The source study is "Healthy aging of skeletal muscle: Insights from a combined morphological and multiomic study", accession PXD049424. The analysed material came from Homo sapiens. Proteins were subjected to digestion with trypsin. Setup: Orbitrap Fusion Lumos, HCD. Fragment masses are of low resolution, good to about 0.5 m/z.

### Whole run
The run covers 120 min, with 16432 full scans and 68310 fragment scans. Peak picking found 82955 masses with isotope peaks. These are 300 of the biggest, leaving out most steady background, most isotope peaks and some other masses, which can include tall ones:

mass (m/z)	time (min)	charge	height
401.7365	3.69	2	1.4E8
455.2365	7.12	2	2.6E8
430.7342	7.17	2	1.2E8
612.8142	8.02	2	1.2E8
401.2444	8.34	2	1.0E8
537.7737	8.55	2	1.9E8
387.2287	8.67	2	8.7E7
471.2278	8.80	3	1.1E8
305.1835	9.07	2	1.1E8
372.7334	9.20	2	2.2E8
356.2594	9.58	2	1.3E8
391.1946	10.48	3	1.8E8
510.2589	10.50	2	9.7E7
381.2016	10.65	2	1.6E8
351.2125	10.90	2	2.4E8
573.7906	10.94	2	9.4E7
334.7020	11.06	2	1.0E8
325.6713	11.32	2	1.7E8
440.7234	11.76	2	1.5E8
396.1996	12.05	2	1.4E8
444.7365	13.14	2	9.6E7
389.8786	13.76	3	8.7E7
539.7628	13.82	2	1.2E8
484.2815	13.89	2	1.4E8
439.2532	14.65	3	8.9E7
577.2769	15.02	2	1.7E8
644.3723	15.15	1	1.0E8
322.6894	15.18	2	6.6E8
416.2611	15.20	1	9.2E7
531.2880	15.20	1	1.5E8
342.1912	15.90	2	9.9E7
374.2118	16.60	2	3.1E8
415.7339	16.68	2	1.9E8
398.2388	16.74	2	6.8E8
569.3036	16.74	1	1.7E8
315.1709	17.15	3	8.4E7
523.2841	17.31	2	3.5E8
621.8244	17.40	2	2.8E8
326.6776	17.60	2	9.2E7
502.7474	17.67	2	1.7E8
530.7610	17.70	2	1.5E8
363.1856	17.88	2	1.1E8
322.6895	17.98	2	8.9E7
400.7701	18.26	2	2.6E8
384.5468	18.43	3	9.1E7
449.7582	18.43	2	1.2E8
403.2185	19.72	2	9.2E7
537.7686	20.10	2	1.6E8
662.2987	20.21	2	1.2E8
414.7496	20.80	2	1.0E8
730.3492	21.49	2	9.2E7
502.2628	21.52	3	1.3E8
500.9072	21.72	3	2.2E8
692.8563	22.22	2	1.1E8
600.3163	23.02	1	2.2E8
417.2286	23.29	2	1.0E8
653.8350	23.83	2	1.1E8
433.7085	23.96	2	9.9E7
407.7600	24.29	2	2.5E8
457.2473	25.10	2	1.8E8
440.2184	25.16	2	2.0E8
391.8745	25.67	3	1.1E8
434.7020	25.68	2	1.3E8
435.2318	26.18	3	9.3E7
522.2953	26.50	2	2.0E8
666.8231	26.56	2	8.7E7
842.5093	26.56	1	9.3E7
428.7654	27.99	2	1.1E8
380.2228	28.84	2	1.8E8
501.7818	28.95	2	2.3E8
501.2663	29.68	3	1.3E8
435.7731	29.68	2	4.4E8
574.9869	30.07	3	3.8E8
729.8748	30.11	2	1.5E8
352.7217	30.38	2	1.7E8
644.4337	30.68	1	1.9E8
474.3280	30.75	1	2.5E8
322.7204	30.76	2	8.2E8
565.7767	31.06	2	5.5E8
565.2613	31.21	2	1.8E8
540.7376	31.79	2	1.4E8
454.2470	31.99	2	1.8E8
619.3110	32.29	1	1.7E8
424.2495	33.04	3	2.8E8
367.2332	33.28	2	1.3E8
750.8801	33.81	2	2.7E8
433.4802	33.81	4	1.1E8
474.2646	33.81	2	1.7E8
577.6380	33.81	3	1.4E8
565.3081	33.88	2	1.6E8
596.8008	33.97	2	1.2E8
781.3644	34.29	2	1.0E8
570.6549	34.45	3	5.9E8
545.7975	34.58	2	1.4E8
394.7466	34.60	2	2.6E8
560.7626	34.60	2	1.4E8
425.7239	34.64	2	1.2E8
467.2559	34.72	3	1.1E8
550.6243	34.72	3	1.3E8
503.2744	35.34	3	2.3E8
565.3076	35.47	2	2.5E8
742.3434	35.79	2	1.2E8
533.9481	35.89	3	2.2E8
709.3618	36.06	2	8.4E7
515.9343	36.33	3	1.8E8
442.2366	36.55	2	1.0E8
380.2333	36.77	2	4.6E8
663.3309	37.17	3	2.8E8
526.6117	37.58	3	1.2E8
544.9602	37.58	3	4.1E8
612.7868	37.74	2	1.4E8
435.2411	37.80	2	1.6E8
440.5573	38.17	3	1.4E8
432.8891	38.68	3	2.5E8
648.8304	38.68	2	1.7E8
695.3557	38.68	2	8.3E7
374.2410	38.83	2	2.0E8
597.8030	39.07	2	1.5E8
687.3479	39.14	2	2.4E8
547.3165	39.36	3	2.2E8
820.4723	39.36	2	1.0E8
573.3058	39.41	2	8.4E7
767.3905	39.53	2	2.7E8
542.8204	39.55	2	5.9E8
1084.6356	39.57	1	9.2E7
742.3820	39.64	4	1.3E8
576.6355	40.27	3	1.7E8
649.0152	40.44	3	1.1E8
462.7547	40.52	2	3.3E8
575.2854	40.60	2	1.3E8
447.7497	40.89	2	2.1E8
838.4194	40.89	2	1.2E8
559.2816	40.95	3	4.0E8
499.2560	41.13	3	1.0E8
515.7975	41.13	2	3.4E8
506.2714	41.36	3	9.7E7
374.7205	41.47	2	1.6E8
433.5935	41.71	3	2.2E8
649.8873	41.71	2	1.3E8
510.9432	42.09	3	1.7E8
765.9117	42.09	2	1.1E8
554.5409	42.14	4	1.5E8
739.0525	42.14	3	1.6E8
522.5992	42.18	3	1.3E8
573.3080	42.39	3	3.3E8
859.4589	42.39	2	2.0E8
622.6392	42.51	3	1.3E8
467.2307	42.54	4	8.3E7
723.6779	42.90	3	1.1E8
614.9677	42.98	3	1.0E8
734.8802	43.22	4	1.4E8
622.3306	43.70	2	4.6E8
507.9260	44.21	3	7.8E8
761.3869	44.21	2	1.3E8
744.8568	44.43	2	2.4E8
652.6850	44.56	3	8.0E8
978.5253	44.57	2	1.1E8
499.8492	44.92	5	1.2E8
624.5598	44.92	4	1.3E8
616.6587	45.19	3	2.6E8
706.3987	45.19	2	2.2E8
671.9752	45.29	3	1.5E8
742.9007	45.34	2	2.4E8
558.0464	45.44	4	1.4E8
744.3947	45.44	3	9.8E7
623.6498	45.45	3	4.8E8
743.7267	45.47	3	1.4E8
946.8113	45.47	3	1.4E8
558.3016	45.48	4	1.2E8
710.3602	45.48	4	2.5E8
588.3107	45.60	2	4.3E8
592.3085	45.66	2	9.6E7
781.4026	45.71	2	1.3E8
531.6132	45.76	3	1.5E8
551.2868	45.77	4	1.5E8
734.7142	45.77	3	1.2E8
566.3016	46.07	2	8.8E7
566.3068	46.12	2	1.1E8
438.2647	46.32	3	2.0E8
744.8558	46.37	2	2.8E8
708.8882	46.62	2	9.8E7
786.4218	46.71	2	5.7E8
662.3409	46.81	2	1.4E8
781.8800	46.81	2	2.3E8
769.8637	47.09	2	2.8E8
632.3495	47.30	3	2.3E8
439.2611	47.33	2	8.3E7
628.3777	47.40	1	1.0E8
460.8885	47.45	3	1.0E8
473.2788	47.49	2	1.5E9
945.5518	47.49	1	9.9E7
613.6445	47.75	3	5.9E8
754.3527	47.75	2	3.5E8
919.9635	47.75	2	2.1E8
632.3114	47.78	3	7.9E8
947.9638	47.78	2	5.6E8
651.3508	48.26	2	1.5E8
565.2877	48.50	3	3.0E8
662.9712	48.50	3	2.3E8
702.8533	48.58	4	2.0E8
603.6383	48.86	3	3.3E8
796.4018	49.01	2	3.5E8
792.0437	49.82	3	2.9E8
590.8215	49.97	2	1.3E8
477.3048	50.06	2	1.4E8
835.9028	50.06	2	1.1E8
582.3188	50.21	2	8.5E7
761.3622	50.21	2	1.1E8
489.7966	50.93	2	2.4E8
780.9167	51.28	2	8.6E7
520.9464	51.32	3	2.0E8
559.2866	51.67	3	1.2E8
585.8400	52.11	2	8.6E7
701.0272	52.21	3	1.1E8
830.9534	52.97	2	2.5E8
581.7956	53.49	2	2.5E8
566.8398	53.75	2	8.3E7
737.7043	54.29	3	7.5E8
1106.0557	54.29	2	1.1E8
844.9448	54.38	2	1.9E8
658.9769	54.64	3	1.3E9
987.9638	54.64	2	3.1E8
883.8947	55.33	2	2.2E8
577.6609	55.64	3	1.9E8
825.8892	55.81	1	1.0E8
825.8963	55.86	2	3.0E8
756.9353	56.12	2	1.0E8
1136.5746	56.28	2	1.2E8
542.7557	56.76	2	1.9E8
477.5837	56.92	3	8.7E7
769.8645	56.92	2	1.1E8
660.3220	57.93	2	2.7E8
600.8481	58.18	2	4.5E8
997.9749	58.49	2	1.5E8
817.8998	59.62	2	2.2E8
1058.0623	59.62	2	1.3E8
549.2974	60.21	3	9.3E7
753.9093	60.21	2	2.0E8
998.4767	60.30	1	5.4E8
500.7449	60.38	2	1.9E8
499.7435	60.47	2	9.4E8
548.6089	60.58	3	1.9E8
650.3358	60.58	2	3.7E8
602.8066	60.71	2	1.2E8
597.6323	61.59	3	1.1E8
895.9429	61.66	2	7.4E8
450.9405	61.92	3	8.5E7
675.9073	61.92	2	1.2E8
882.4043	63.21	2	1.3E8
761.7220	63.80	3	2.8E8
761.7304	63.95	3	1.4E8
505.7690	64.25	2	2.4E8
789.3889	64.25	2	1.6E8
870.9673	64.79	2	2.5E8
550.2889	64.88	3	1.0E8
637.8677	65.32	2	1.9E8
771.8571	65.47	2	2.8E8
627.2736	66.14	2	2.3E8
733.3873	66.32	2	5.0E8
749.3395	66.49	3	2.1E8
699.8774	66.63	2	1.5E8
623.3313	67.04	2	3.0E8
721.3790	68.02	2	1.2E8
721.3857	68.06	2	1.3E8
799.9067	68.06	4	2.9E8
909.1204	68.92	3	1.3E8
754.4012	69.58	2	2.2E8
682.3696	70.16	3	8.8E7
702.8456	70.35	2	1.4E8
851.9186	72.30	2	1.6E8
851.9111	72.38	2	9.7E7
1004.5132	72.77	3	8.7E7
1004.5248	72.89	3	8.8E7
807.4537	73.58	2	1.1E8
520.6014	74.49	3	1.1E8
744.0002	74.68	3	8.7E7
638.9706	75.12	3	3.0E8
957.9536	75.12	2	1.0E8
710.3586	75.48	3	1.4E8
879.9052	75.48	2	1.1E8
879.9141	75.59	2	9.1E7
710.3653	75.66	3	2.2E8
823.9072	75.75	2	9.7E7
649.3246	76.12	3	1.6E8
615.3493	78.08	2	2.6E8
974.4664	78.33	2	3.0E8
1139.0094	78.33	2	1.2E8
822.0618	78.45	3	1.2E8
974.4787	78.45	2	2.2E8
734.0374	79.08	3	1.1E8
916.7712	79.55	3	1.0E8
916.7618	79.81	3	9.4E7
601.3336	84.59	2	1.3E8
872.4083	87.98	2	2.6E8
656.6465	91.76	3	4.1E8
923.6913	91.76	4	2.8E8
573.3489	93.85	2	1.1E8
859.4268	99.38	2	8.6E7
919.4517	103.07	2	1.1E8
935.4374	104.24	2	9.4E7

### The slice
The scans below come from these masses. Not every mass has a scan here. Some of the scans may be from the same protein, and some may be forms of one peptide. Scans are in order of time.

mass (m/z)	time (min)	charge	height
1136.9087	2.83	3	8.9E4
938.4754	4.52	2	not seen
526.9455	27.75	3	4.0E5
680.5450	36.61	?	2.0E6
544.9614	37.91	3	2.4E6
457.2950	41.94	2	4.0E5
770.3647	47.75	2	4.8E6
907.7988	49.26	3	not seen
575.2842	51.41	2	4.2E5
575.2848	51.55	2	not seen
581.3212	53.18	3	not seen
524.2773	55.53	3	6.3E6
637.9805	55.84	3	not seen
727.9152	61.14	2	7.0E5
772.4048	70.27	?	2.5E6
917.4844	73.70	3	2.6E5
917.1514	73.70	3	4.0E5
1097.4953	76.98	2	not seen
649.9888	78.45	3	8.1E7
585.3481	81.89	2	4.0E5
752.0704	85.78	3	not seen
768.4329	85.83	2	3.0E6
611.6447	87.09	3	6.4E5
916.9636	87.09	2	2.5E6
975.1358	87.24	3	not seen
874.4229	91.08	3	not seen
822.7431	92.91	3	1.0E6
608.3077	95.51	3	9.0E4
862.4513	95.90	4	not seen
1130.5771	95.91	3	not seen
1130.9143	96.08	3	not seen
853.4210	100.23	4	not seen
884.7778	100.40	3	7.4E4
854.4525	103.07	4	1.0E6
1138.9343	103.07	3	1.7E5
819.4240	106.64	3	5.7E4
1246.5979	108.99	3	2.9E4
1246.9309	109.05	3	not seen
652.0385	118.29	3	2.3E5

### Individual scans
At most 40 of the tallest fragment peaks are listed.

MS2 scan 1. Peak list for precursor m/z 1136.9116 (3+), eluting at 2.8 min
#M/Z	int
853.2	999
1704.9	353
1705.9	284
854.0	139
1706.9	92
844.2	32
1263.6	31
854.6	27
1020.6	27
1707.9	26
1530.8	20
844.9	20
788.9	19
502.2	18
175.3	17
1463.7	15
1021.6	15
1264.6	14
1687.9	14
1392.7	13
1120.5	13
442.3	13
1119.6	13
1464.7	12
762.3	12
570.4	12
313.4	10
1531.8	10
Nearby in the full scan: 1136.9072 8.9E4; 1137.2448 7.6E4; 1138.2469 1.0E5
Sequence: QAGLLAVMAQMGCYVPAEVCRLTPIDRVFTR (uncertain, 60%)
Protein: DNA mismatch repair protein Msh6 (MSH6, P52701), if the peptide is right
Peak annotations: 853.2 is b17^2; 1704.9 is y14 or b17

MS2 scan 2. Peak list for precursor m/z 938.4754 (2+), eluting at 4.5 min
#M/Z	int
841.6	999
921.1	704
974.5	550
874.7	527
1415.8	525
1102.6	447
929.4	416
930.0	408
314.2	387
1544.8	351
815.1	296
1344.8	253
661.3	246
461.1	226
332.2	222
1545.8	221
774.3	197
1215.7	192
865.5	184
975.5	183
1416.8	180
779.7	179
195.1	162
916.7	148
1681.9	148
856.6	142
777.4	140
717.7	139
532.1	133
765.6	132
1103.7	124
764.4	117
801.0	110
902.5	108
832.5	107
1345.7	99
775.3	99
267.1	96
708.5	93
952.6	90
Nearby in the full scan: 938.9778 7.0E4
Sequence: no reliable match

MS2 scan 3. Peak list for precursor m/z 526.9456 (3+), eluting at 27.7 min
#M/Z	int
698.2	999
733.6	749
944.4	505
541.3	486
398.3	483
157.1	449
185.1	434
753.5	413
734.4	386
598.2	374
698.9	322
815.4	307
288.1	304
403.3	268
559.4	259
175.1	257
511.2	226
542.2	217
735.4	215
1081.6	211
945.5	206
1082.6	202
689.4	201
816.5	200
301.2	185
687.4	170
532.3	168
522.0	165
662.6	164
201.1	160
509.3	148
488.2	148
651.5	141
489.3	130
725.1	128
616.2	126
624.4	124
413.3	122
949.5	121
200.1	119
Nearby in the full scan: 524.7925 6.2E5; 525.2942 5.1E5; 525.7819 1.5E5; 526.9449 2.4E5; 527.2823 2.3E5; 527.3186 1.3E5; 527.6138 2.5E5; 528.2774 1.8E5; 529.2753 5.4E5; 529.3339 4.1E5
Sequence: LAAELHEQAQALER (secure, 99%)
Protein: Myosin-7B (MYH7B, A7E2Y1)
Peak annotations: 157.1 is a2 or y1-H2O; 175.1 is y1; 185.1 is b2; 488.2 is y4; 532.3 is y9-H2O^2; 541.3 is y9^2; 598.2 is y10^2; 616.2 is y5; 662.6 is y11^2; 687.4 is y6; 698.2 is y12^2; 733.6 is y13^2; 815.4 is y7; 816.5 is y7 13C; 944.4 is y8; 1081.6 is y9

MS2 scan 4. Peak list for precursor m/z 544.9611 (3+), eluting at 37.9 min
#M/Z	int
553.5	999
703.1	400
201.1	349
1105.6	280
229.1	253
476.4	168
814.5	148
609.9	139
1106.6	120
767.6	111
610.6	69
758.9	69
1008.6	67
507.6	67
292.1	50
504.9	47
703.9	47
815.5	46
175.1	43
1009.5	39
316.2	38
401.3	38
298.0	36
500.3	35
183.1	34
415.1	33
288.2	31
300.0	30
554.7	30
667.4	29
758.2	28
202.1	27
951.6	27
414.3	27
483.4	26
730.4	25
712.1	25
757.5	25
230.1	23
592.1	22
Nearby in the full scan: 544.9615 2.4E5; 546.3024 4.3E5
Sequence: VEADIPGHGQEVLIR (secure, 99%)
Protein: Myoglobin (MB, P02144)
Peak annotations: 175.1 is y1; 201.1 is a2; 229.1 is b2; 288.2 is y2; 300.0 is b3; 401.3 is y3; 415.1 is b4; 476.4 is y8^2; 483.4 is y4-NH3; 504.9 is y9^2; 553.5 is y10^2; 609.9 is y11^2; 667.4 is y12^2; 703.1 is y13^2; 757.5 is y6; 767.6 is y14^2; 814.5 is y7; 815.5 is y7 13C; 951.6 is y8; 1008.6 is y9; 1009.5 is y9 13C; 1105.6 is y10; 1106.6 is y10 13C

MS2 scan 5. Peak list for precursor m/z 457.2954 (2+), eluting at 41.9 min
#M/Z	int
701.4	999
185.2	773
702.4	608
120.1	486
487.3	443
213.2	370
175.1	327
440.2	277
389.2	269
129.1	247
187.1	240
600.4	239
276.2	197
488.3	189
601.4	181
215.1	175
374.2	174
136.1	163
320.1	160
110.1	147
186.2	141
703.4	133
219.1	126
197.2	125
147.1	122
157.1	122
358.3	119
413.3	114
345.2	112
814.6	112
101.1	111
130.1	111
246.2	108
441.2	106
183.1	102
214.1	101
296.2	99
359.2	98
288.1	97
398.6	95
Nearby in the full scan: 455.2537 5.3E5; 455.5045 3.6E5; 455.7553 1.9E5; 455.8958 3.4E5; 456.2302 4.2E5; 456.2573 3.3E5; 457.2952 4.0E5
Sequence: VLTLLQAR (secure, 99%)
Protein: Myosin-7B (MYH7B, A7E2Y1)
Peak annotations: 157.1 is y1-H2O; 175.1 is y1; 185.2 is a2; 213.2 is b2; 246.2 is y2; 296.2 is b3-H2O; 374.2 is y3; 487.3 is y4; 488.3 is y4 13C; 600.4 is y5; 701.4 is y6; 814.6 is y7

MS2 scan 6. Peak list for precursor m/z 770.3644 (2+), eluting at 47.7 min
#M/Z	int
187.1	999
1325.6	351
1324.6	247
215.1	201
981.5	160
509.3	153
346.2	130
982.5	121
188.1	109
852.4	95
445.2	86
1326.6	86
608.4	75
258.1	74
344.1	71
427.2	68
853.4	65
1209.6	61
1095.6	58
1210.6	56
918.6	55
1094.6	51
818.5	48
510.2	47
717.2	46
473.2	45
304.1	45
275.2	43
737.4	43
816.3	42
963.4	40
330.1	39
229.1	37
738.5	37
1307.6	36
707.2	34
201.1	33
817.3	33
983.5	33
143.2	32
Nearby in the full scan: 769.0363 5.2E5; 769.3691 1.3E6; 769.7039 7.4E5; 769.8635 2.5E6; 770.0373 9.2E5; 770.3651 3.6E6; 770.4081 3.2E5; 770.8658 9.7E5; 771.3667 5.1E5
Sequence: unassigned

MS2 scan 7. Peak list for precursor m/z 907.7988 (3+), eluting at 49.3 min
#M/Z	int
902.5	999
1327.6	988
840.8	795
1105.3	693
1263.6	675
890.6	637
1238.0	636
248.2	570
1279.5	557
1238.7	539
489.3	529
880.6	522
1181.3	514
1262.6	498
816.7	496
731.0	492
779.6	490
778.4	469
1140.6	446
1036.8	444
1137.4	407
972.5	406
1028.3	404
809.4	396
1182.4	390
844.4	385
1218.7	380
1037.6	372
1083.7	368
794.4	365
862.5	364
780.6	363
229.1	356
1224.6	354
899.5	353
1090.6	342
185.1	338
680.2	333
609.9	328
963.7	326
Sequence: ALQEAHQQALGDLQAEEDRVSALTK (probable, 90%)
Protein: Myosin-7B (MYH7B, A7E2Y1)
Peak annotations: 185.1 is b2; 248.2 is y2; 489.3 is b9^2; 778.4 is b7; 816.7 is y15^2; 972.5 is y18^2; 1036.8 is y19^2; 1090.6 is b10; 1105.3 is y20^2; 1140.6 is y21^2; 1181.3 is b22^2; 1218.7 is y11; 1238.0 is b23^2; 1262.6 is b12

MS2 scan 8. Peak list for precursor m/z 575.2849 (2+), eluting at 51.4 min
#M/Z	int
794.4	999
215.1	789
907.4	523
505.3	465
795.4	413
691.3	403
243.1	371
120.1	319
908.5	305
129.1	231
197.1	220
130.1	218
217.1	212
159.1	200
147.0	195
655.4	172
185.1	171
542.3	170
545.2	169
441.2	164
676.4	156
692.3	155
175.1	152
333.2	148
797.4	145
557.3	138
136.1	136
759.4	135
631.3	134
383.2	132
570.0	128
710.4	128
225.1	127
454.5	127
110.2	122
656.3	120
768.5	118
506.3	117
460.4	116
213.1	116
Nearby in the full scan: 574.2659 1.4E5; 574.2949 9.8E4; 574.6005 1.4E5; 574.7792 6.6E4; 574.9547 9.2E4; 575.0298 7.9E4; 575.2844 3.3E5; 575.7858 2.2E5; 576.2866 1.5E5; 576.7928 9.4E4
Sequence: ELICWGDSVK (probable, 90%)
Protein: Glycogen debranching enzyme (AGL, P35573)
Peak annotations: 129.1 is y1-H2O; 147.0 is y1; 159.1 is Imm-W; 215.1 is a2; 225.1 is b2-H2O; 243.1 is b2; 333.2 is y3; 441.2 is b4-H2O; 505.3 is y5; 506.3 is y5 13C; 691.3 is y6; 692.3 is y6 13C; 794.4 is y7; 795.4 is y7 13C; 907.4 is y8; 908.5 is y8 13C

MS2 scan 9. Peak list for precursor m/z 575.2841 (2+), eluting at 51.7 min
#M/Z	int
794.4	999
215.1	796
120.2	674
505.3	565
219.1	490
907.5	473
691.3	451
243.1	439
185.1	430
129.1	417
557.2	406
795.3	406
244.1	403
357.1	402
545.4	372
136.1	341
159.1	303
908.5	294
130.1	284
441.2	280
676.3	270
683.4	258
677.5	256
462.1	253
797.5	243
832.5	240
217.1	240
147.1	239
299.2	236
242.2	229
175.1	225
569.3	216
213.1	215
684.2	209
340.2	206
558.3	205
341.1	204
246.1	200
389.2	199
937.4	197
Same precursor as scan 8 and at about the same time. Shared peaks include scan 8's b2, y1, y5, y6, y7 and y8.
Sequence: ELICWGDSVK (probable, 90%)
Protein: Glycogen debranching enzyme (AGL, P35573)
Peak annotations: 129.1 is y1-H2O; 147.1 is y1; 159.1 is Imm-W; 215.1 is a2; 243.1 is b2; 246.1 is y2; 441.2 is b4-H2O; 505.3 is y5; 691.3 is y6; 794.4 is y7; 795.3 is y7 13C; 907.5 is y8; 908.5 is y8 13C

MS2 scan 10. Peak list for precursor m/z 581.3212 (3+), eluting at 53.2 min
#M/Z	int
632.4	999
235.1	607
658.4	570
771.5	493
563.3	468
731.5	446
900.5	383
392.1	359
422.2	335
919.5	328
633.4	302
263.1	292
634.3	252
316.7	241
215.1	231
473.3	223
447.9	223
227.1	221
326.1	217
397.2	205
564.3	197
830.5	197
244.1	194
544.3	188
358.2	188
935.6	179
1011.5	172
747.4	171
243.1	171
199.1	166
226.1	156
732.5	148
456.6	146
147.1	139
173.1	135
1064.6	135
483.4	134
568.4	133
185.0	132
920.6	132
Sequence: NKDPLNETVVPIFQK (secure, 99%)
Protein: Myosin-7B (MYH7B, A7E2Y1)
Peak annotations: 147.1 is y1; 215.1 is a2; 226.1 is b2-NH3; 243.1 is b2; 316.7 is y5^2; 358.2 is b3; 397.2 is b7-H2O^2; 422.2 is y3; 447.9 is b8-H2O^2; 568.4 is b5; 632.4 is y5; 633.4 is y5 13C; 731.5 is y6; 732.5 is y6 13C; 830.5 is y7; 1011.5 is b9

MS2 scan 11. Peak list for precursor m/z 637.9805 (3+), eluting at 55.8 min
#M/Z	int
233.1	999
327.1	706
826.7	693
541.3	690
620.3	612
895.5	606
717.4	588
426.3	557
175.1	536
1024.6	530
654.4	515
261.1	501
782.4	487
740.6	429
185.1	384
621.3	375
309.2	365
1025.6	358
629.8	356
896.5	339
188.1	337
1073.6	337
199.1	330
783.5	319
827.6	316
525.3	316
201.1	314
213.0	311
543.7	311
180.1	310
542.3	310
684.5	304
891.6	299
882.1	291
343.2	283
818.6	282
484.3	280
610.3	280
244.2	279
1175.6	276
Sequence: MEGDLNDLELQLGHATR (secure, 99%)
Protein: Myosin-7B (MYH7B, A7E2Y1)
Peak annotations: 175.1 is y1; 233.1 is a2; 244.2 is b2-NH3; 261.1 is b2; 484.3 is y4; 541.3 is y5; 542.3 is y5 13C; 629.8 is b11^2; 654.4 is y6; 740.6 is y13^2; 782.4 is y7; 826.7 is y15^2; 882.1 is y16-H2O^2; 895.5 is y8; 896.5 is y8 13C; 1024.6 is y9; 1025.6 is y9 13C

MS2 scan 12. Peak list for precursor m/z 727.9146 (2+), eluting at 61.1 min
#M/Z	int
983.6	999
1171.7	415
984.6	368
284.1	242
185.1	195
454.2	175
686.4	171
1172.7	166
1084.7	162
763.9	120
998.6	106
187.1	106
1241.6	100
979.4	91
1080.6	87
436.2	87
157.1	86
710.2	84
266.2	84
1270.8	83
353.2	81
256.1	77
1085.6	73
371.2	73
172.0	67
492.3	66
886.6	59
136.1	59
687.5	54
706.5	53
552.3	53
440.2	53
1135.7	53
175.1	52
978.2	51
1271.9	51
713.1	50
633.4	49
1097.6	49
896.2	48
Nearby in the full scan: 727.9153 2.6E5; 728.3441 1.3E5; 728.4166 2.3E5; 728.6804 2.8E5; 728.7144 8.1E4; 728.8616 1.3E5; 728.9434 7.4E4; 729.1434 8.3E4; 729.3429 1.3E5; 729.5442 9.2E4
Sequence: SPVSTPSLPISLTR (secure, 99%)
Protein: Muscular LMNA-interacting protein (MLIP, Q5VWP3)
Peak annotations: 157.1 is a2; 175.1 is y1; 185.1 is b2; 256.1 is a3; 266.2 is b3-H2O; 284.1 is b3; 353.2 is b4-H2O; 454.2 is b5-H2O; 492.3 is y9^2; 552.3 is b6-NH3; 686.4 is y6; 687.5 is y6 13C; 886.6 is y8; 979.4 is b10; 983.6 is y9; 984.6 is y9 13C; 1084.7 is y10; 1085.6 is y10 13C; 1171.7 is y11; 1172.7 is y11 13C; 1270.8 is y12; 1271.9 is y12 13C

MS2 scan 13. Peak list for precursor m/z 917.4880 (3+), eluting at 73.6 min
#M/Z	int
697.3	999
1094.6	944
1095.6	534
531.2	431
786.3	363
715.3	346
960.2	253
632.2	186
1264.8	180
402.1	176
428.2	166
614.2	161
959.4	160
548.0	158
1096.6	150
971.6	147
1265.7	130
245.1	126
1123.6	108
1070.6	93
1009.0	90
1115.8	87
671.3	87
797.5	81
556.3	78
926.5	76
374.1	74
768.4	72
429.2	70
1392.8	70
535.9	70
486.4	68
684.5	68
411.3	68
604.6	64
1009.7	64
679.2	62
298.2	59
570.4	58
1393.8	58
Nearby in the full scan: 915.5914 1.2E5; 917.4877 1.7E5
Sequence: QLHTAYSGLVSSLQ[+0.9840]GLPAELQQPVGR (uncertain, 60%) / QLHTAYSGLVSSLQGLPAELQQPVGR with an M+1 precursor (outside chance, 20%)
Deamidation and a 13C precursor both add about 1 Da.
Protein: Perilipin-4 (PLIN4, Q96Q06), if the peptide is right
Peak annotations, taking the likeliest candidate: 411.3 is y4-NH3; 428.2 is y4; 486.4 is b9^2; 535.9 is b10^2; 548.0 is y10^2; 556.3 is y5; 604.6 is y11^2; 679.2 is b13^2; 684.5 is y6; 697.3 is y13^2; 797.5 is y7; 926.5 is y8; 971.6 is b9; 1070.6 is b10; 1094.6 is y10; 1095.6 is y10 13C; 1264.8 is y12; 1265.7 is y12 13C

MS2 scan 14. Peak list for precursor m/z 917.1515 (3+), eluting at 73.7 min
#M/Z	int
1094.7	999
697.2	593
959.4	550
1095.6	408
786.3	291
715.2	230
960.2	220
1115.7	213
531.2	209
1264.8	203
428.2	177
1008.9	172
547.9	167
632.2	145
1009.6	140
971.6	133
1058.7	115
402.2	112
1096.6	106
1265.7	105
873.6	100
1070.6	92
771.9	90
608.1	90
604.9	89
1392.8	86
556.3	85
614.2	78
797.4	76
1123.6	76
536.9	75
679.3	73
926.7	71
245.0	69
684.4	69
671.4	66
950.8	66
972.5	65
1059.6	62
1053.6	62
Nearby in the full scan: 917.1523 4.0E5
Sequence: QLHTAYSGLVSSLQGLPAELQQPVGR (probable, 90%)
Protein: Perilipin-4 (PLIN4, Q96Q06)
Peak annotations: 428.2 is y4; 547.9 is y10^2; 556.3 is y5; 679.3 is b13^2; 684.4 is y6; 697.2 is y13^2; 771.9 is b15^2; 926.7 is y8; 971.6 is b9; 972.5 is b9 13C; 1009.6 is y20-H2O^2; 1053.6 is b10-NH3; 1070.6 is b10; 1094.7 is y10; 1095.6 is y10 13C; 1264.8 is y12; 1265.7 is y12 13C; 1392.8 is y13

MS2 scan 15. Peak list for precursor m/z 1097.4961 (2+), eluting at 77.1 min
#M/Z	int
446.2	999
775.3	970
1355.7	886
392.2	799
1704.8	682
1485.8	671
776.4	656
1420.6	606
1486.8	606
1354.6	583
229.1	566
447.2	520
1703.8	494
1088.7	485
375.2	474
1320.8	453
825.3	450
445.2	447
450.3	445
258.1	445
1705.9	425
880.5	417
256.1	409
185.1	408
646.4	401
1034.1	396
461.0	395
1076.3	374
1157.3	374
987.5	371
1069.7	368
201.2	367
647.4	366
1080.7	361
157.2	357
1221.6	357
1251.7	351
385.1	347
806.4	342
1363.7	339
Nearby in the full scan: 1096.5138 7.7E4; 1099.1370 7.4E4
Sequence: LDYVSMMCNEQAYSLAVEK (probable, 90%)
Protein: NADH dehydrogenase [ubiquinone] iron-sulfur protein 2, mitochondrial (NDUFS2, O75306)
Peak annotations: 201.2 is a2; 229.1 is b2; 375.2 is y3; 392.2 is b3; 446.2 is y4; 646.4 is y6; 880.5 is y8; 1088.7 is prec-H2O^2; 1251.7 is y11; 1354.6 is y12; 1485.8 is y13; 1486.8 is y13 13C; 1703.8 is y15

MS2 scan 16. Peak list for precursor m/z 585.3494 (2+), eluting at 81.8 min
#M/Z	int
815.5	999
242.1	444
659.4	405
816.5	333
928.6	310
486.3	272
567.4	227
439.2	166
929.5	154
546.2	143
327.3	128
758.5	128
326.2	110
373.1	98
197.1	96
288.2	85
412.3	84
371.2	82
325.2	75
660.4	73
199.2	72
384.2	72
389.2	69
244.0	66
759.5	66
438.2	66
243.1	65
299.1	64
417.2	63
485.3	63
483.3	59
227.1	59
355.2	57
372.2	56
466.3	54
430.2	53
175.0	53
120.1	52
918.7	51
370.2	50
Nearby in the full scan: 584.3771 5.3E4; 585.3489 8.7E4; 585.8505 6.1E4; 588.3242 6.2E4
Sequence: AGLLGVLEELR (secure, 99%)
Protein: Myosin-7B (MYH7B, A7E2Y1)
Peak annotations: 175.0 is y1; 242.1 is b3; 288.2 is y2; 327.3 is a4; 355.2 is b4; 384.2 is a5; 412.3 is b5; 417.2 is y3; 483.3 is a6; 546.2 is y4; 659.4 is y5; 660.4 is y5 13C; 758.5 is y6; 759.5 is y6 13C; 815.5 is y7; 816.5 is y7 13C; 928.6 is y8; 929.5 is y8 13C

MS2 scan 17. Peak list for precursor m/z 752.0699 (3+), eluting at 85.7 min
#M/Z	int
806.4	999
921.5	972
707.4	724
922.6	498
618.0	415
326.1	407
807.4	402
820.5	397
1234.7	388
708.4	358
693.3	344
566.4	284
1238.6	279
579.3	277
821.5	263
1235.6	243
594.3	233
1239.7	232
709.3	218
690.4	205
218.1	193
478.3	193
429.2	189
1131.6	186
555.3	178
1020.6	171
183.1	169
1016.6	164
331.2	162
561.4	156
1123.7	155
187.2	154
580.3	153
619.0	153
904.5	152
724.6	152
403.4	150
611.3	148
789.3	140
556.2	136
Sequence: VGADNHVLPLDCVTLQTFLAK (probable, 90%)
Protein: Glycogen debranching enzyme (AGL, P35573)
Peak annotations: 218.1 is y2; 331.2 is y3; 429.2 is a5; 478.3 is y4; 561.4 is y5-H2O; 566.4 is b11^2; 579.3 is y5; 594.3 is b6; 611.3 is y11-NH3^2 or y11-H2O^2; 618.0 is b12^2; 690.4 is y6-NH3; 693.3 is b7; 707.4 is y6; 708.4 is y6 13C; 789.3 is b8-NH3; 806.4 is b8; 807.4 is b8 13C; 820.5 is y7; 821.5 is y7 13C; 904.5 is y8-NH3; 921.5 is y8; 922.6 is y8 13C; 1016.6 is b10; 1020.6 is y9; 1123.7 is y10; 1131.6 is b11; 1234.7 is b12; 1235.6 is b12 13C; 1238.6 is y11; 1239.7 is y11 13C

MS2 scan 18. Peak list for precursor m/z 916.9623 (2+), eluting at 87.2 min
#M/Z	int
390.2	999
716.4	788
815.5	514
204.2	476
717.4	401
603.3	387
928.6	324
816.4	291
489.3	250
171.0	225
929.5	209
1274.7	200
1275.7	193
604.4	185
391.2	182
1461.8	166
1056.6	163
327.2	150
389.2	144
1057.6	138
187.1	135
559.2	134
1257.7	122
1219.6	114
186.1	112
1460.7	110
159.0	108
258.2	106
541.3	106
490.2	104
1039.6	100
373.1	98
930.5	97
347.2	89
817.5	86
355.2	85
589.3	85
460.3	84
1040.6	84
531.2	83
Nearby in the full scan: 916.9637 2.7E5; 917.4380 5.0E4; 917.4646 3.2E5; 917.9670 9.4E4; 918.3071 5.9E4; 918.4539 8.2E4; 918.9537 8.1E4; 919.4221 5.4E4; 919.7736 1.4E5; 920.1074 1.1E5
Sequence: GLSDGEW[+31.9898]QLVLNVWGK (probable, 90%)
Protein: Myoglobin (MB, P02144)
Peak annotations: 159.0 is Imm-W; 171.0 is b2; 186.1 is y2-H2O; 187.1 is y2-NH3; 204.2 is y2; 258.2 is b3; 355.2 is b4-H2O; 373.1 is b4; 390.2 is y3; 391.2 is y3 13C; 489.3 is y4; 490.2 is y4 13C; 531.2 is a6; 541.3 is b6-H2O; 559.2 is b6; 603.3 is y5; 604.4 is y5 13C; 716.4 is y6; 717.4 is y6 13C; 815.5 is y7; 816.4 is y7 13C; 928.6 is y8; 929.5 is y8 13C; 1039.6 is y9-NH3; 1040.6 is y9-NH3 13C; 1056.6 is y9; 1057.6 is y9 13C; 1257.7 is y10-NH3; 1274.7 is y10; 1275.7 is y10 13C; 1460.7 is y12

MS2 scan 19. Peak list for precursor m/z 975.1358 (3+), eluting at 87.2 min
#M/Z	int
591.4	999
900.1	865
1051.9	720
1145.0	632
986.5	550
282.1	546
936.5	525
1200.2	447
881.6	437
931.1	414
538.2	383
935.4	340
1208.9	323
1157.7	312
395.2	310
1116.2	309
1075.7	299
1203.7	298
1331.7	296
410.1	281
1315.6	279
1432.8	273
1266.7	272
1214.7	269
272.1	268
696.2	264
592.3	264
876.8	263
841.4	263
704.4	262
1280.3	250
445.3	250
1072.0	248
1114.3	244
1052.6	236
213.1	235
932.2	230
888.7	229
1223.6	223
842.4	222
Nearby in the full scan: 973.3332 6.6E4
Sequence: AGS[+79.9663]PDQGELQVSELTQQSFHLPVFTK (probable, 90%)
Protein: Muscular LMNA-interacting protein (MLIP, Q5VWP3)
Peak annotations: 395.2 is y3; 410.1 is b5-H3PO4; 538.2 is b6-H3PO4; 591.4 is y5; 592.3 is y5 13C; 704.4 is y6; 841.4 is y7; 876.8 is y23^3; 881.6 is y15^2; 931.1 is y16^2; 935.4 is b9; 1051.9 is y18^2; 1075.7 is y9; 1116.2 is y19^2; 1145.0 is y20^2; 1203.7 is y10; 1208.9 is y21^2; 1331.7 is y11; 1432.8 is y12

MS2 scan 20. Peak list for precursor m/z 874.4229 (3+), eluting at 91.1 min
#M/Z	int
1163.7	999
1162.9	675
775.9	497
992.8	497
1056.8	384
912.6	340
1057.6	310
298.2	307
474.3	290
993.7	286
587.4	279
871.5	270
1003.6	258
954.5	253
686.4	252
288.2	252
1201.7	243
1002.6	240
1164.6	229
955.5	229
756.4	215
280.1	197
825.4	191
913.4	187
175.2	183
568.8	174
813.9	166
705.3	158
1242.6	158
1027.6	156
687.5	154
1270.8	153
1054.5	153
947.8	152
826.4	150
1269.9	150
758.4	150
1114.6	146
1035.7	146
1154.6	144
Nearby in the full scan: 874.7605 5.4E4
Sequence: unknown

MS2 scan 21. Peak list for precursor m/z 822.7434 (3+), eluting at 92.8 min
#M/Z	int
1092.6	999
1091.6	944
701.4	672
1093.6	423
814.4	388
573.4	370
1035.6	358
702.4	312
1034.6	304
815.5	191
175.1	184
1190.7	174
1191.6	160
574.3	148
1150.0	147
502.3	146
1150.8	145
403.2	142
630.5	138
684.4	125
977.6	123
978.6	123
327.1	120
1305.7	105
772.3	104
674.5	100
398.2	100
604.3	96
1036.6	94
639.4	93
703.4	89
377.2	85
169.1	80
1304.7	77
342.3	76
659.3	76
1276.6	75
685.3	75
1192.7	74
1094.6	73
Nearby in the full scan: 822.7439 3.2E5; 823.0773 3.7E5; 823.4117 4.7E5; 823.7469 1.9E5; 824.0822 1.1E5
Sequence: no peptide assigned

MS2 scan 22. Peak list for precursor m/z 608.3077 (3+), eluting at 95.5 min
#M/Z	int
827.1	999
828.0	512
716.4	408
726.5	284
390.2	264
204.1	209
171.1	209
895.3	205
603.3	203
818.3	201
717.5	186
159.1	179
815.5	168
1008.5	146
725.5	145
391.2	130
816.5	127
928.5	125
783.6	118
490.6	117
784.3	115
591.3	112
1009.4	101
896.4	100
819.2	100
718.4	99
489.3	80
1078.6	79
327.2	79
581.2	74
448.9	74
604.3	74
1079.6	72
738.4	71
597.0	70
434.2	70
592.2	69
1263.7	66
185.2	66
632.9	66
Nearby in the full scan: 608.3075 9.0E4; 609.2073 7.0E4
Against scan 18, the neutral mass is about 10.01 Da lighter. Recurring here: that scan's b2, y2, y3, y4, y5, y6, y7 and y8.
Sequence: GLSDGEWQLVLNVWGK and a sodium ion in place of a proton (+21.982 Da), position not fixed by the fragments (probable, 90%)
Protein: Myoglobin (MB, P02144)
Peak annotations: 159.1 is Imm-W; 171.1 is b2; 204.1 is y2; 390.2 is y3; 489.3 is y4; 581.2 is b6; 603.3 is y5; 604.3 is y5 13C; 716.4 is y6; 783.6 is y13^2; 815.5 is y7; 827.1 is y14^2; 895.3 is b8; 896.4 is b8 13C; 928.5 is y8; 1008.5 is b9; 1009.4 is b9 13C

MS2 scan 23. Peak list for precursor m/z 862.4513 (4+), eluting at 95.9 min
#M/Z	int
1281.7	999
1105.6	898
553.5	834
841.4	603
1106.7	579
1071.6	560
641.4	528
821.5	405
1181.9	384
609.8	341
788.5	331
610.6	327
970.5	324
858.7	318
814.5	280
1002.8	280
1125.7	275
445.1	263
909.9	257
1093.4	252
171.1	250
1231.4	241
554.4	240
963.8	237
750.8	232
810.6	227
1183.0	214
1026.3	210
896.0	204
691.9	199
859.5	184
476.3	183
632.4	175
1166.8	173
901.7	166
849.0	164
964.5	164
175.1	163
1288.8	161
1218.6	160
Sequence: unassigned

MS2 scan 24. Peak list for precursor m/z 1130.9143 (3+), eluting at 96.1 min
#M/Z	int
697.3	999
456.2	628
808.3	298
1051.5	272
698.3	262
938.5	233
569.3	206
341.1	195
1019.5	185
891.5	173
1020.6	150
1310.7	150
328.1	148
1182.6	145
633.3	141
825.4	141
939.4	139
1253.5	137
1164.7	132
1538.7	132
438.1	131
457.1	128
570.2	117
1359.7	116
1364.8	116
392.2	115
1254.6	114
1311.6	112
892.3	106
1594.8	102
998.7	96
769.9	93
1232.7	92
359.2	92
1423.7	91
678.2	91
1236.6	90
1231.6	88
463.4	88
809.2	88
Sequence: VLQPPPEQENVQYAGLDFEAILLQPGSPPDK with an M+1 precursor (probable, 85%)
Protein: Acylamino-acid-releasing enzyme (APEH, P13798)
Peak annotations: 341.1 is b3; 359.2 is y3; 438.1 is b4 or y4-H2O; 456.2 is y4; 457.1 is y4 13C; 697.3 is y7; 698.3 is y7 13C; 808.3 is y8-NH3; 809.2 is y8-NH3 13C; 825.4 is y8; 938.5 is y9; 939.4 is y9 13C; 1051.5 is y10; 1164.7 is y11; 1231.6 is b11; 1359.7 is b12; 1364.8 is y13

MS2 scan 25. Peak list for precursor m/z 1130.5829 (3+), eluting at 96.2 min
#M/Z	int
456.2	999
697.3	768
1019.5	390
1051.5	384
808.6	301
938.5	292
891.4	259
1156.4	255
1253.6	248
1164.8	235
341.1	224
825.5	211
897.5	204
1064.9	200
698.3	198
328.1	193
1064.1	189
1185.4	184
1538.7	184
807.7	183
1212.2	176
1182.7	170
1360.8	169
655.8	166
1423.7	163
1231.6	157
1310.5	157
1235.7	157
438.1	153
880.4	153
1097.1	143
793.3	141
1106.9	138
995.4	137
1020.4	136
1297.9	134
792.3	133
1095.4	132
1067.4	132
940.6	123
Sequence: VLQPPPEQENVQYAGLDFEAILLQPGSPPDK (probable, 90%)
Protein: Acylamino-acid-releasing enzyme (APEH, P13798)
Peak annotations: 341.1 is b3 or y3-H2O; 438.1 is b4 or y4-H2O; 456.2 is y4; 697.3 is y7; 698.3 is y7 13C; 825.5 is y8; 938.5 is y9; 1051.5 is y10; 1164.8 is y11; 1231.6 is b11; 1235.7 is y12

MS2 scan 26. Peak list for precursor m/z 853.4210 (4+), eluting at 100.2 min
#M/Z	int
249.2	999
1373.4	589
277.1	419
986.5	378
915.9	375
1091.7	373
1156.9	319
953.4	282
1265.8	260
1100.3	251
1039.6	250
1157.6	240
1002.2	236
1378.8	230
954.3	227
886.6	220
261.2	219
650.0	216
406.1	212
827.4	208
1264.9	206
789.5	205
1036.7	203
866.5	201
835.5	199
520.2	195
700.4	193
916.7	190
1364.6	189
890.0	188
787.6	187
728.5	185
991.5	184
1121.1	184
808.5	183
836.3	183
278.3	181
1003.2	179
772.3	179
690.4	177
Sequence: YLEFISECIIQVLQSKHPGDFGADAQGAMNK with an M+1 precursor (uncertain, 45%) / YLEFISECIIQVLQSKHPGDFGADAQ[+0.9840]GAMNK (outside chance, 30%) / YLEFISECIIQVLQSKHPGDFGADAQGAMN[+0.9840]K (outside chance, 5%)
Protein: Myoglobin (MB, P02144)
Peak annotations, taking the likeliest candidate: 249.2 is a2; 261.2 is y2; 277.1 is b2; 406.1 is b3; 520.2 is y5; 886.6 is y25^3; 953.4 is y27^3; 986.5 is y19^2; 1002.2 is y28^3; 1100.3 is y21^2; 1156.9 is y22^2; 1264.9 is y24^2; 1378.8 is y14

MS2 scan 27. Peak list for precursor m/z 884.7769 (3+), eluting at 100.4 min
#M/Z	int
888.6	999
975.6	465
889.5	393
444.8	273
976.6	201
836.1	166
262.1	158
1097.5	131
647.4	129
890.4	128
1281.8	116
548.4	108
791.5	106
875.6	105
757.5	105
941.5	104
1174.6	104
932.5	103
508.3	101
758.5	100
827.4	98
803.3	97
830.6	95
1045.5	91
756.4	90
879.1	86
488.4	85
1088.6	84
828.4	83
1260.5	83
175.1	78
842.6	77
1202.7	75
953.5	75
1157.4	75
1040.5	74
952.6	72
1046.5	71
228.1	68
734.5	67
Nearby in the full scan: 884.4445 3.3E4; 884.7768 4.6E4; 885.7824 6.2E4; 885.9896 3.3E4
Sequence: GPNEYIQ[+0.9840]EIEFENLSPGSVIIFR (uncertain, 60%) / GPN[+0.9840]EYIQEIEFENLSPGSVIIFR (outside chance, 35%)
These differ only in where the modification sits.
Protein: Glycogen debranching enzyme (AGL, P35573)
Peak annotations, taking the likeliest candidate: 175.1 is y1; 444.8 is y8^2; 488.4 is y9^2; 548.4 is y4; 647.4 is y5; 734.5 is y6; 791.5 is y7; 803.3 is b7; 830.6 is b14-H2O^2; 879.1 is prec-H2O^3; 888.6 is y8; 889.5 is y8 13C; 932.5 is b8; 975.6 is y9; 976.6 is y9 13C; 1045.5 is b9; 1046.5 is b9 13C; 1088.6 is y10; 1174.6 is b10; 1202.7 is y11

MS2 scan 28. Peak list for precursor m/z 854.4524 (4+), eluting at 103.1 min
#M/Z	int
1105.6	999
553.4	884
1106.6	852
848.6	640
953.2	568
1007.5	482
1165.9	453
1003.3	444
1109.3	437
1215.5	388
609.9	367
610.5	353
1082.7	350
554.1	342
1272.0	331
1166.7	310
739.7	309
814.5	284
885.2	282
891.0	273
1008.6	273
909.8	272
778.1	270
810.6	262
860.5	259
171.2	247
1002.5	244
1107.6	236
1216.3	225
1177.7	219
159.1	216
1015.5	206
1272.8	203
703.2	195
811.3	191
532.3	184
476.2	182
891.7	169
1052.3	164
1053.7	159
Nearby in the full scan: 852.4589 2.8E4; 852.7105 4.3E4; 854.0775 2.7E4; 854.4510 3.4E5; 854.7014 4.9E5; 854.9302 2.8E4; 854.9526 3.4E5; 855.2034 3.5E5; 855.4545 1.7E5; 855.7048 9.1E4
Compared with scan 4, the neutral mass is about 1781.92 Da heavier. The peaks in common include scan 4's y7, y8^2, y10, y10^2, y11^2 and y13^2.
Sequence: GLSDGEWQLVLNVWGKVEADIPGHGQEVLIR (secure, 99%)
Protein: Myoglobin (MB, P02144)
Peak annotations: 159.1 is Imm-W; 171.2 is b2; 476.2 is y8^2; 553.4 is y10^2; 609.9 is y11^2; 703.2 is y13^2; 810.6 is y22^3; 814.5 is y7; 891.0 is y24^3; 909.8 is y17^2; 953.2 is y25^3; 1002.5 is y18^2; 1052.3 is y19^2; 1082.7 is y29^3; 1105.6 is y10; 1106.6 is y10 13C; 1109.3 is y20^2; 1165.9 is y21^2; 1215.5 is y22^2; 1272.0 is y23^2

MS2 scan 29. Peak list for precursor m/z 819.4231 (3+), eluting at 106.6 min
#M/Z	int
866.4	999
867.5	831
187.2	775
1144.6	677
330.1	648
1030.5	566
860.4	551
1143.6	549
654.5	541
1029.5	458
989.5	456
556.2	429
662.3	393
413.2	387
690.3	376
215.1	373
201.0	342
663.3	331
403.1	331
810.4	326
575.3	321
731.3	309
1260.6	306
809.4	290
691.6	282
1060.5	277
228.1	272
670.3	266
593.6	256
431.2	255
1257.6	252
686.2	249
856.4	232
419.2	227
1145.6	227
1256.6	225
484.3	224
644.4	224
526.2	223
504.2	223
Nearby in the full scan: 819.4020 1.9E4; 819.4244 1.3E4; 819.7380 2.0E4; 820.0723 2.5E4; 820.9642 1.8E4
Sequence: TIDIGVVTAEEALNYGFSGVMLR with an M+1 precursor (probable, 90%)
Protein: NADH dehydrogenase [ubiquinone] iron-sulfur protein 2, mitochondrial (NDUFS2, O75306)
Peak annotations: 187.2 is a2; 215.1 is b2; 330.1 is b3; 419.2 is y3; 575.3 is y5; 644.4 is y6-H2O; 662.3 is y6; 809.4 is y7; 866.4 is y8; 1029.5 is y9; 1143.6 is y10; 1256.6 is y11

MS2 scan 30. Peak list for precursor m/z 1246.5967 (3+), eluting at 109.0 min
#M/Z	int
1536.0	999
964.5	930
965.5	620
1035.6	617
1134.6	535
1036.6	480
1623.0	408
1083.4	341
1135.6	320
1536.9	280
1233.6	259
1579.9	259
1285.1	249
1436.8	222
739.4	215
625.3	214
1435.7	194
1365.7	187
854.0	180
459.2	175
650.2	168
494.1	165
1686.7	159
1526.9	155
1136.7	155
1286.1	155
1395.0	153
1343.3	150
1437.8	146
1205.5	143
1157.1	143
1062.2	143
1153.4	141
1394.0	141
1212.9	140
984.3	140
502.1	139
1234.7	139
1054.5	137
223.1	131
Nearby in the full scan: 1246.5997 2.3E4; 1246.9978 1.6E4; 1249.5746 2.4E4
Sequence: DSYGASSPWCDYQLRPN[+0.9840]FTIAMVVAPELFTTEK (outside chance, 20%) / DSYGASSPWCDYQ[+0.9840]LRPNFTIAMVVAPELFTTEK (outside chance, 10%)
These differ only in where the modification sits.
Protein: Glycogen debranching enzyme (AGL, P35573), if the peptide is right
Peak annotations, taking the likeliest candidate: 494.1 is b5; 625.3 is y5; 650.2 is b7-H2O; 964.5 is y8; 965.5 is y8 13C; 1035.6 is y9; 1036.6 is y9 13C; 1054.5 is b10; 1083.4 is y19^2; 1134.6 is y10; 1135.6 is y10 13C; 1233.6 is y11; 1234.7 is y11 13C; 1285.1 is y22^2; 1394.0 is y24^2; 1435.7 is y13; 1526.9 is y26-H2O^2; 1536.0 is y26^2; 1623.0 is y28^2; 1686.7 is y30^2

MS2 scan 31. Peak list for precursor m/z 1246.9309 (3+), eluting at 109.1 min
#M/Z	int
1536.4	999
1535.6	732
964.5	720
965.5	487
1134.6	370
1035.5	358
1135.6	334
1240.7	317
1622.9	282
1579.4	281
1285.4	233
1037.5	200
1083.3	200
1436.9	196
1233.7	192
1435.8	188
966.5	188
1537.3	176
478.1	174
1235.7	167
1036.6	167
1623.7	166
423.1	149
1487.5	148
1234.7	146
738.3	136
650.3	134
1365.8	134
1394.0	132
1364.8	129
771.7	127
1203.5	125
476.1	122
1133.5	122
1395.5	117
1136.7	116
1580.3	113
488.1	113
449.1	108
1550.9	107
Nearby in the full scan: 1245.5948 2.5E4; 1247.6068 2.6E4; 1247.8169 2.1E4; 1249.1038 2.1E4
Sequence: DSYGASSPWCDYQLRPN[+0.9840]FTIAMVVAPELFTTEK with an M+1 precursor (favoured, 75%) / DSYGASSPWCDYQ[+0.9840]LRPNFTIAMVVAPELFTTEK with an M+1 precursor (outside chance, 10%)
Protein: Glycogen debranching enzyme (AGL, P35573)
Peak annotations, taking the likeliest candidate: 423.1 is b4; 476.1 is b5-H2O; 478.1 is y4; 650.3 is b7-H2O; 738.3 is y6; 964.5 is y8; 965.5 is y8 13C; 1035.5 is y9; 1036.6 is y9 13C; 1083.3 is y19^2; 1134.6 is y10; 1135.6 is y10 13C; 1203.5 is y21^2; 1233.7 is y11; 1234.7 is y11 13C; 1240.7 is prec-H2O^3; 1285.4 is y22^2; 1364.8 is y12; 1365.8 is y12 13C; 1394.0 is y24^2; 1435.8 is y13; 1487.5 is y25^2; 1535.6 is y26^2; 1579.4 is y27^2; 1622.9 is y28^2

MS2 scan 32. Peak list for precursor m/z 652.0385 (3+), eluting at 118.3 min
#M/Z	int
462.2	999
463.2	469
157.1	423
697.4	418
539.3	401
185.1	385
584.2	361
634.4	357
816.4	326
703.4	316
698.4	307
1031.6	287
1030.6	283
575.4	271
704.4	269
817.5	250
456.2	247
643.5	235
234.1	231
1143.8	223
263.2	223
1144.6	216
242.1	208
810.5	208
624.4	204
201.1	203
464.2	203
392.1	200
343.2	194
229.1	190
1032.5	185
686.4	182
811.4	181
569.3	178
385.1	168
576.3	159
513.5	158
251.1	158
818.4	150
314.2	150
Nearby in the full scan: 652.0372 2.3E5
Sequence: ALEAAQIIIDVLQLPMSK with an M+1 precursor (favoured, 80%) / ALEAAQIIIDVLQ[+0.9840]LPMSK (outside chance, 5%)
Deamidation and a 13C precursor both add about 1 Da.
Protein: Pseudouridine-5'-phosphatase (PUDP, Q08623)
Peak annotations, taking the likeliest candidate: 157.1 is a2; 185.1 is b2; 234.1 is y2; 314.2 is b3; 385.1 is b4; 456.2 is b5; 462.2 is y4; 569.3 is b11^2; 575.4 is y5; 584.2 is b6; 686.4 is y6-NH3; 697.4 is b7; 703.4 is y6; 810.5 is b8; 816.4 is y7; 1030.6 is y9; 1143.8 is y10

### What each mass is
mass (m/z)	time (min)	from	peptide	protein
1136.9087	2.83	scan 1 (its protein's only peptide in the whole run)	QAGLLAVMAQMGCYVPAEVCRLTPIDRVFTR (uncertain)	MSH6, if the peptide is right (rests on one peptide)
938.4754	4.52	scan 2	no label	-
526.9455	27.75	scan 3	LAAELHEQAQALER	MYH7B
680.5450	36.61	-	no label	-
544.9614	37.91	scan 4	VEADIPGHGQEVLIR	MB
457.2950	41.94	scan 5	VLTLLQAR	MYH7B
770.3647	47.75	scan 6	no label	-
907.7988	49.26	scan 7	ALQEAHQQALGDLQAEEDRVSALTK	MYH7B
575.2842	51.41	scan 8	ELICWGDSVK	AGL
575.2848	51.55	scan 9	ELICWGDSVK	AGL
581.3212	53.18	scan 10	NKDPLNETVVPIFQK	MYH7B
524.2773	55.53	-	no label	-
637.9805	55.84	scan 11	MEGDLNDLELQLGHATR	MYH7B
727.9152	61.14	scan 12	SPVSTPSLPISLTR	MLIP
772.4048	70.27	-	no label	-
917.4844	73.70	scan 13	QLHTAYSGLVSSLQ[+0.9840]GLPAELQQPVGR (uncertain)	PLIN4, if the peptide is right
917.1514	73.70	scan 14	QLHTAYSGLVSSLQGLPAELQQPVGR	PLIN4
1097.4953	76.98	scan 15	LDYVSMMCNEQAYSLAVEK	NDUFS2
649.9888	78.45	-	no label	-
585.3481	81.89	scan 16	AGLLGVLEELR	MYH7B
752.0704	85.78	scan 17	VGADNHVLPLDCVTLQTFLAK	AGL
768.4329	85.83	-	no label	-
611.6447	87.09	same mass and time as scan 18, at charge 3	GLSDGEW[+31.9898]QLVLNVWGK	MB
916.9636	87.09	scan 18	GLSDGEW[+31.9898]QLVLNVWGK	MB
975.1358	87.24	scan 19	AGS[+79.9663]PDQGELQVSELTQQSFHLPVFTK	MLIP
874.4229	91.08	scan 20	no label	-
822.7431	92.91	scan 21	no label	-
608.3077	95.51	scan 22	GLSDGEWQLVLNVWGK + a sodium ion in place of a proton (+21.982 Da) (site open)	MB
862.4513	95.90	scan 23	no label	-
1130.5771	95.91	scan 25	VLQPPPEQENVQYAGLDFEAILLQPGSPPDK	APEH
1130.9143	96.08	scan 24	VLQPPPEQENVQYAGLDFEAILLQPGSPPDK with an M+1 precursor	APEH
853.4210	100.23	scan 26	YLEFISECIIQVLQSKHPGDFGADAQGAMNK with an M+1 precursor (modification uncertain)	MB
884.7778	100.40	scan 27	GPNEYIQ[+0.9840]EIEFENLSPGSVIIFR (site uncertain)	AGL
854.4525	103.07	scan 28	GLSDGEWQLVLNVWGKVEADIPGHGQEVLIR	MB
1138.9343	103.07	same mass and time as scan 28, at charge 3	GLSDGEWQLVLNVWGKVEADIPGHGQEVLIR	MB
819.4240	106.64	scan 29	TIDIGVVTAEEALNYGFSGVMLR with an M+1 precursor	NDUFS2
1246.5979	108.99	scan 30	DSYGASSPWCDYQLRPN[+0.9840]FTIAMVVAPELFTTEK (only a guess)	AGL, if the peptide is right
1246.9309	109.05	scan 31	DSYGASSPWCDYQLRPN[+0.9840]FTIAMVVAPELFTTEK with an M+1 precursor (uncertain)	AGL
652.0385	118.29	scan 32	ALEAAQIIIDVLQLPMSK with an M+1 precursor (uncertain)	PUDP

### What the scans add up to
- Scans 3, 5, 7, 10, 11 and 16: 6 peptides of Myosin-7B (MYH7B, A7E2Y1). These scans cover residues 643-657, 816-826, 833-840, 1047-1071, 1667-1683 and 1712-1725 of its 1983 residues.
- Scans 4, 18, 22, 26 and 28: 4 peptides of Myoglobin (MB, P02144). These scans cover residues 2-32 and 104-134 of its 154 residues.
- Scans 8, 9, 17, 27 and 31: 4 peptides of Glycogen debranching enzyme (AGL, P35573). These scans cover residues 115-135, 483-492, 827-849 and 1364-1396 of its 1532 residues. Scan 30 may belong here too.
- Scans 12 and 19: 2 peptides of Muscular LMNA-interacting protein (MLIP, Q5VWP3). These scans cover residues 473-498 and 704-717 of its 993 residues.
- Scans 15 and 29: 2 peptides of NADH dehydrogenase [ubiquinone] iron-sulfur protein 2, mitochondrial (NDUFS2, O75306). These scans cover residues 139-157 and 272-294 of its 463 residues.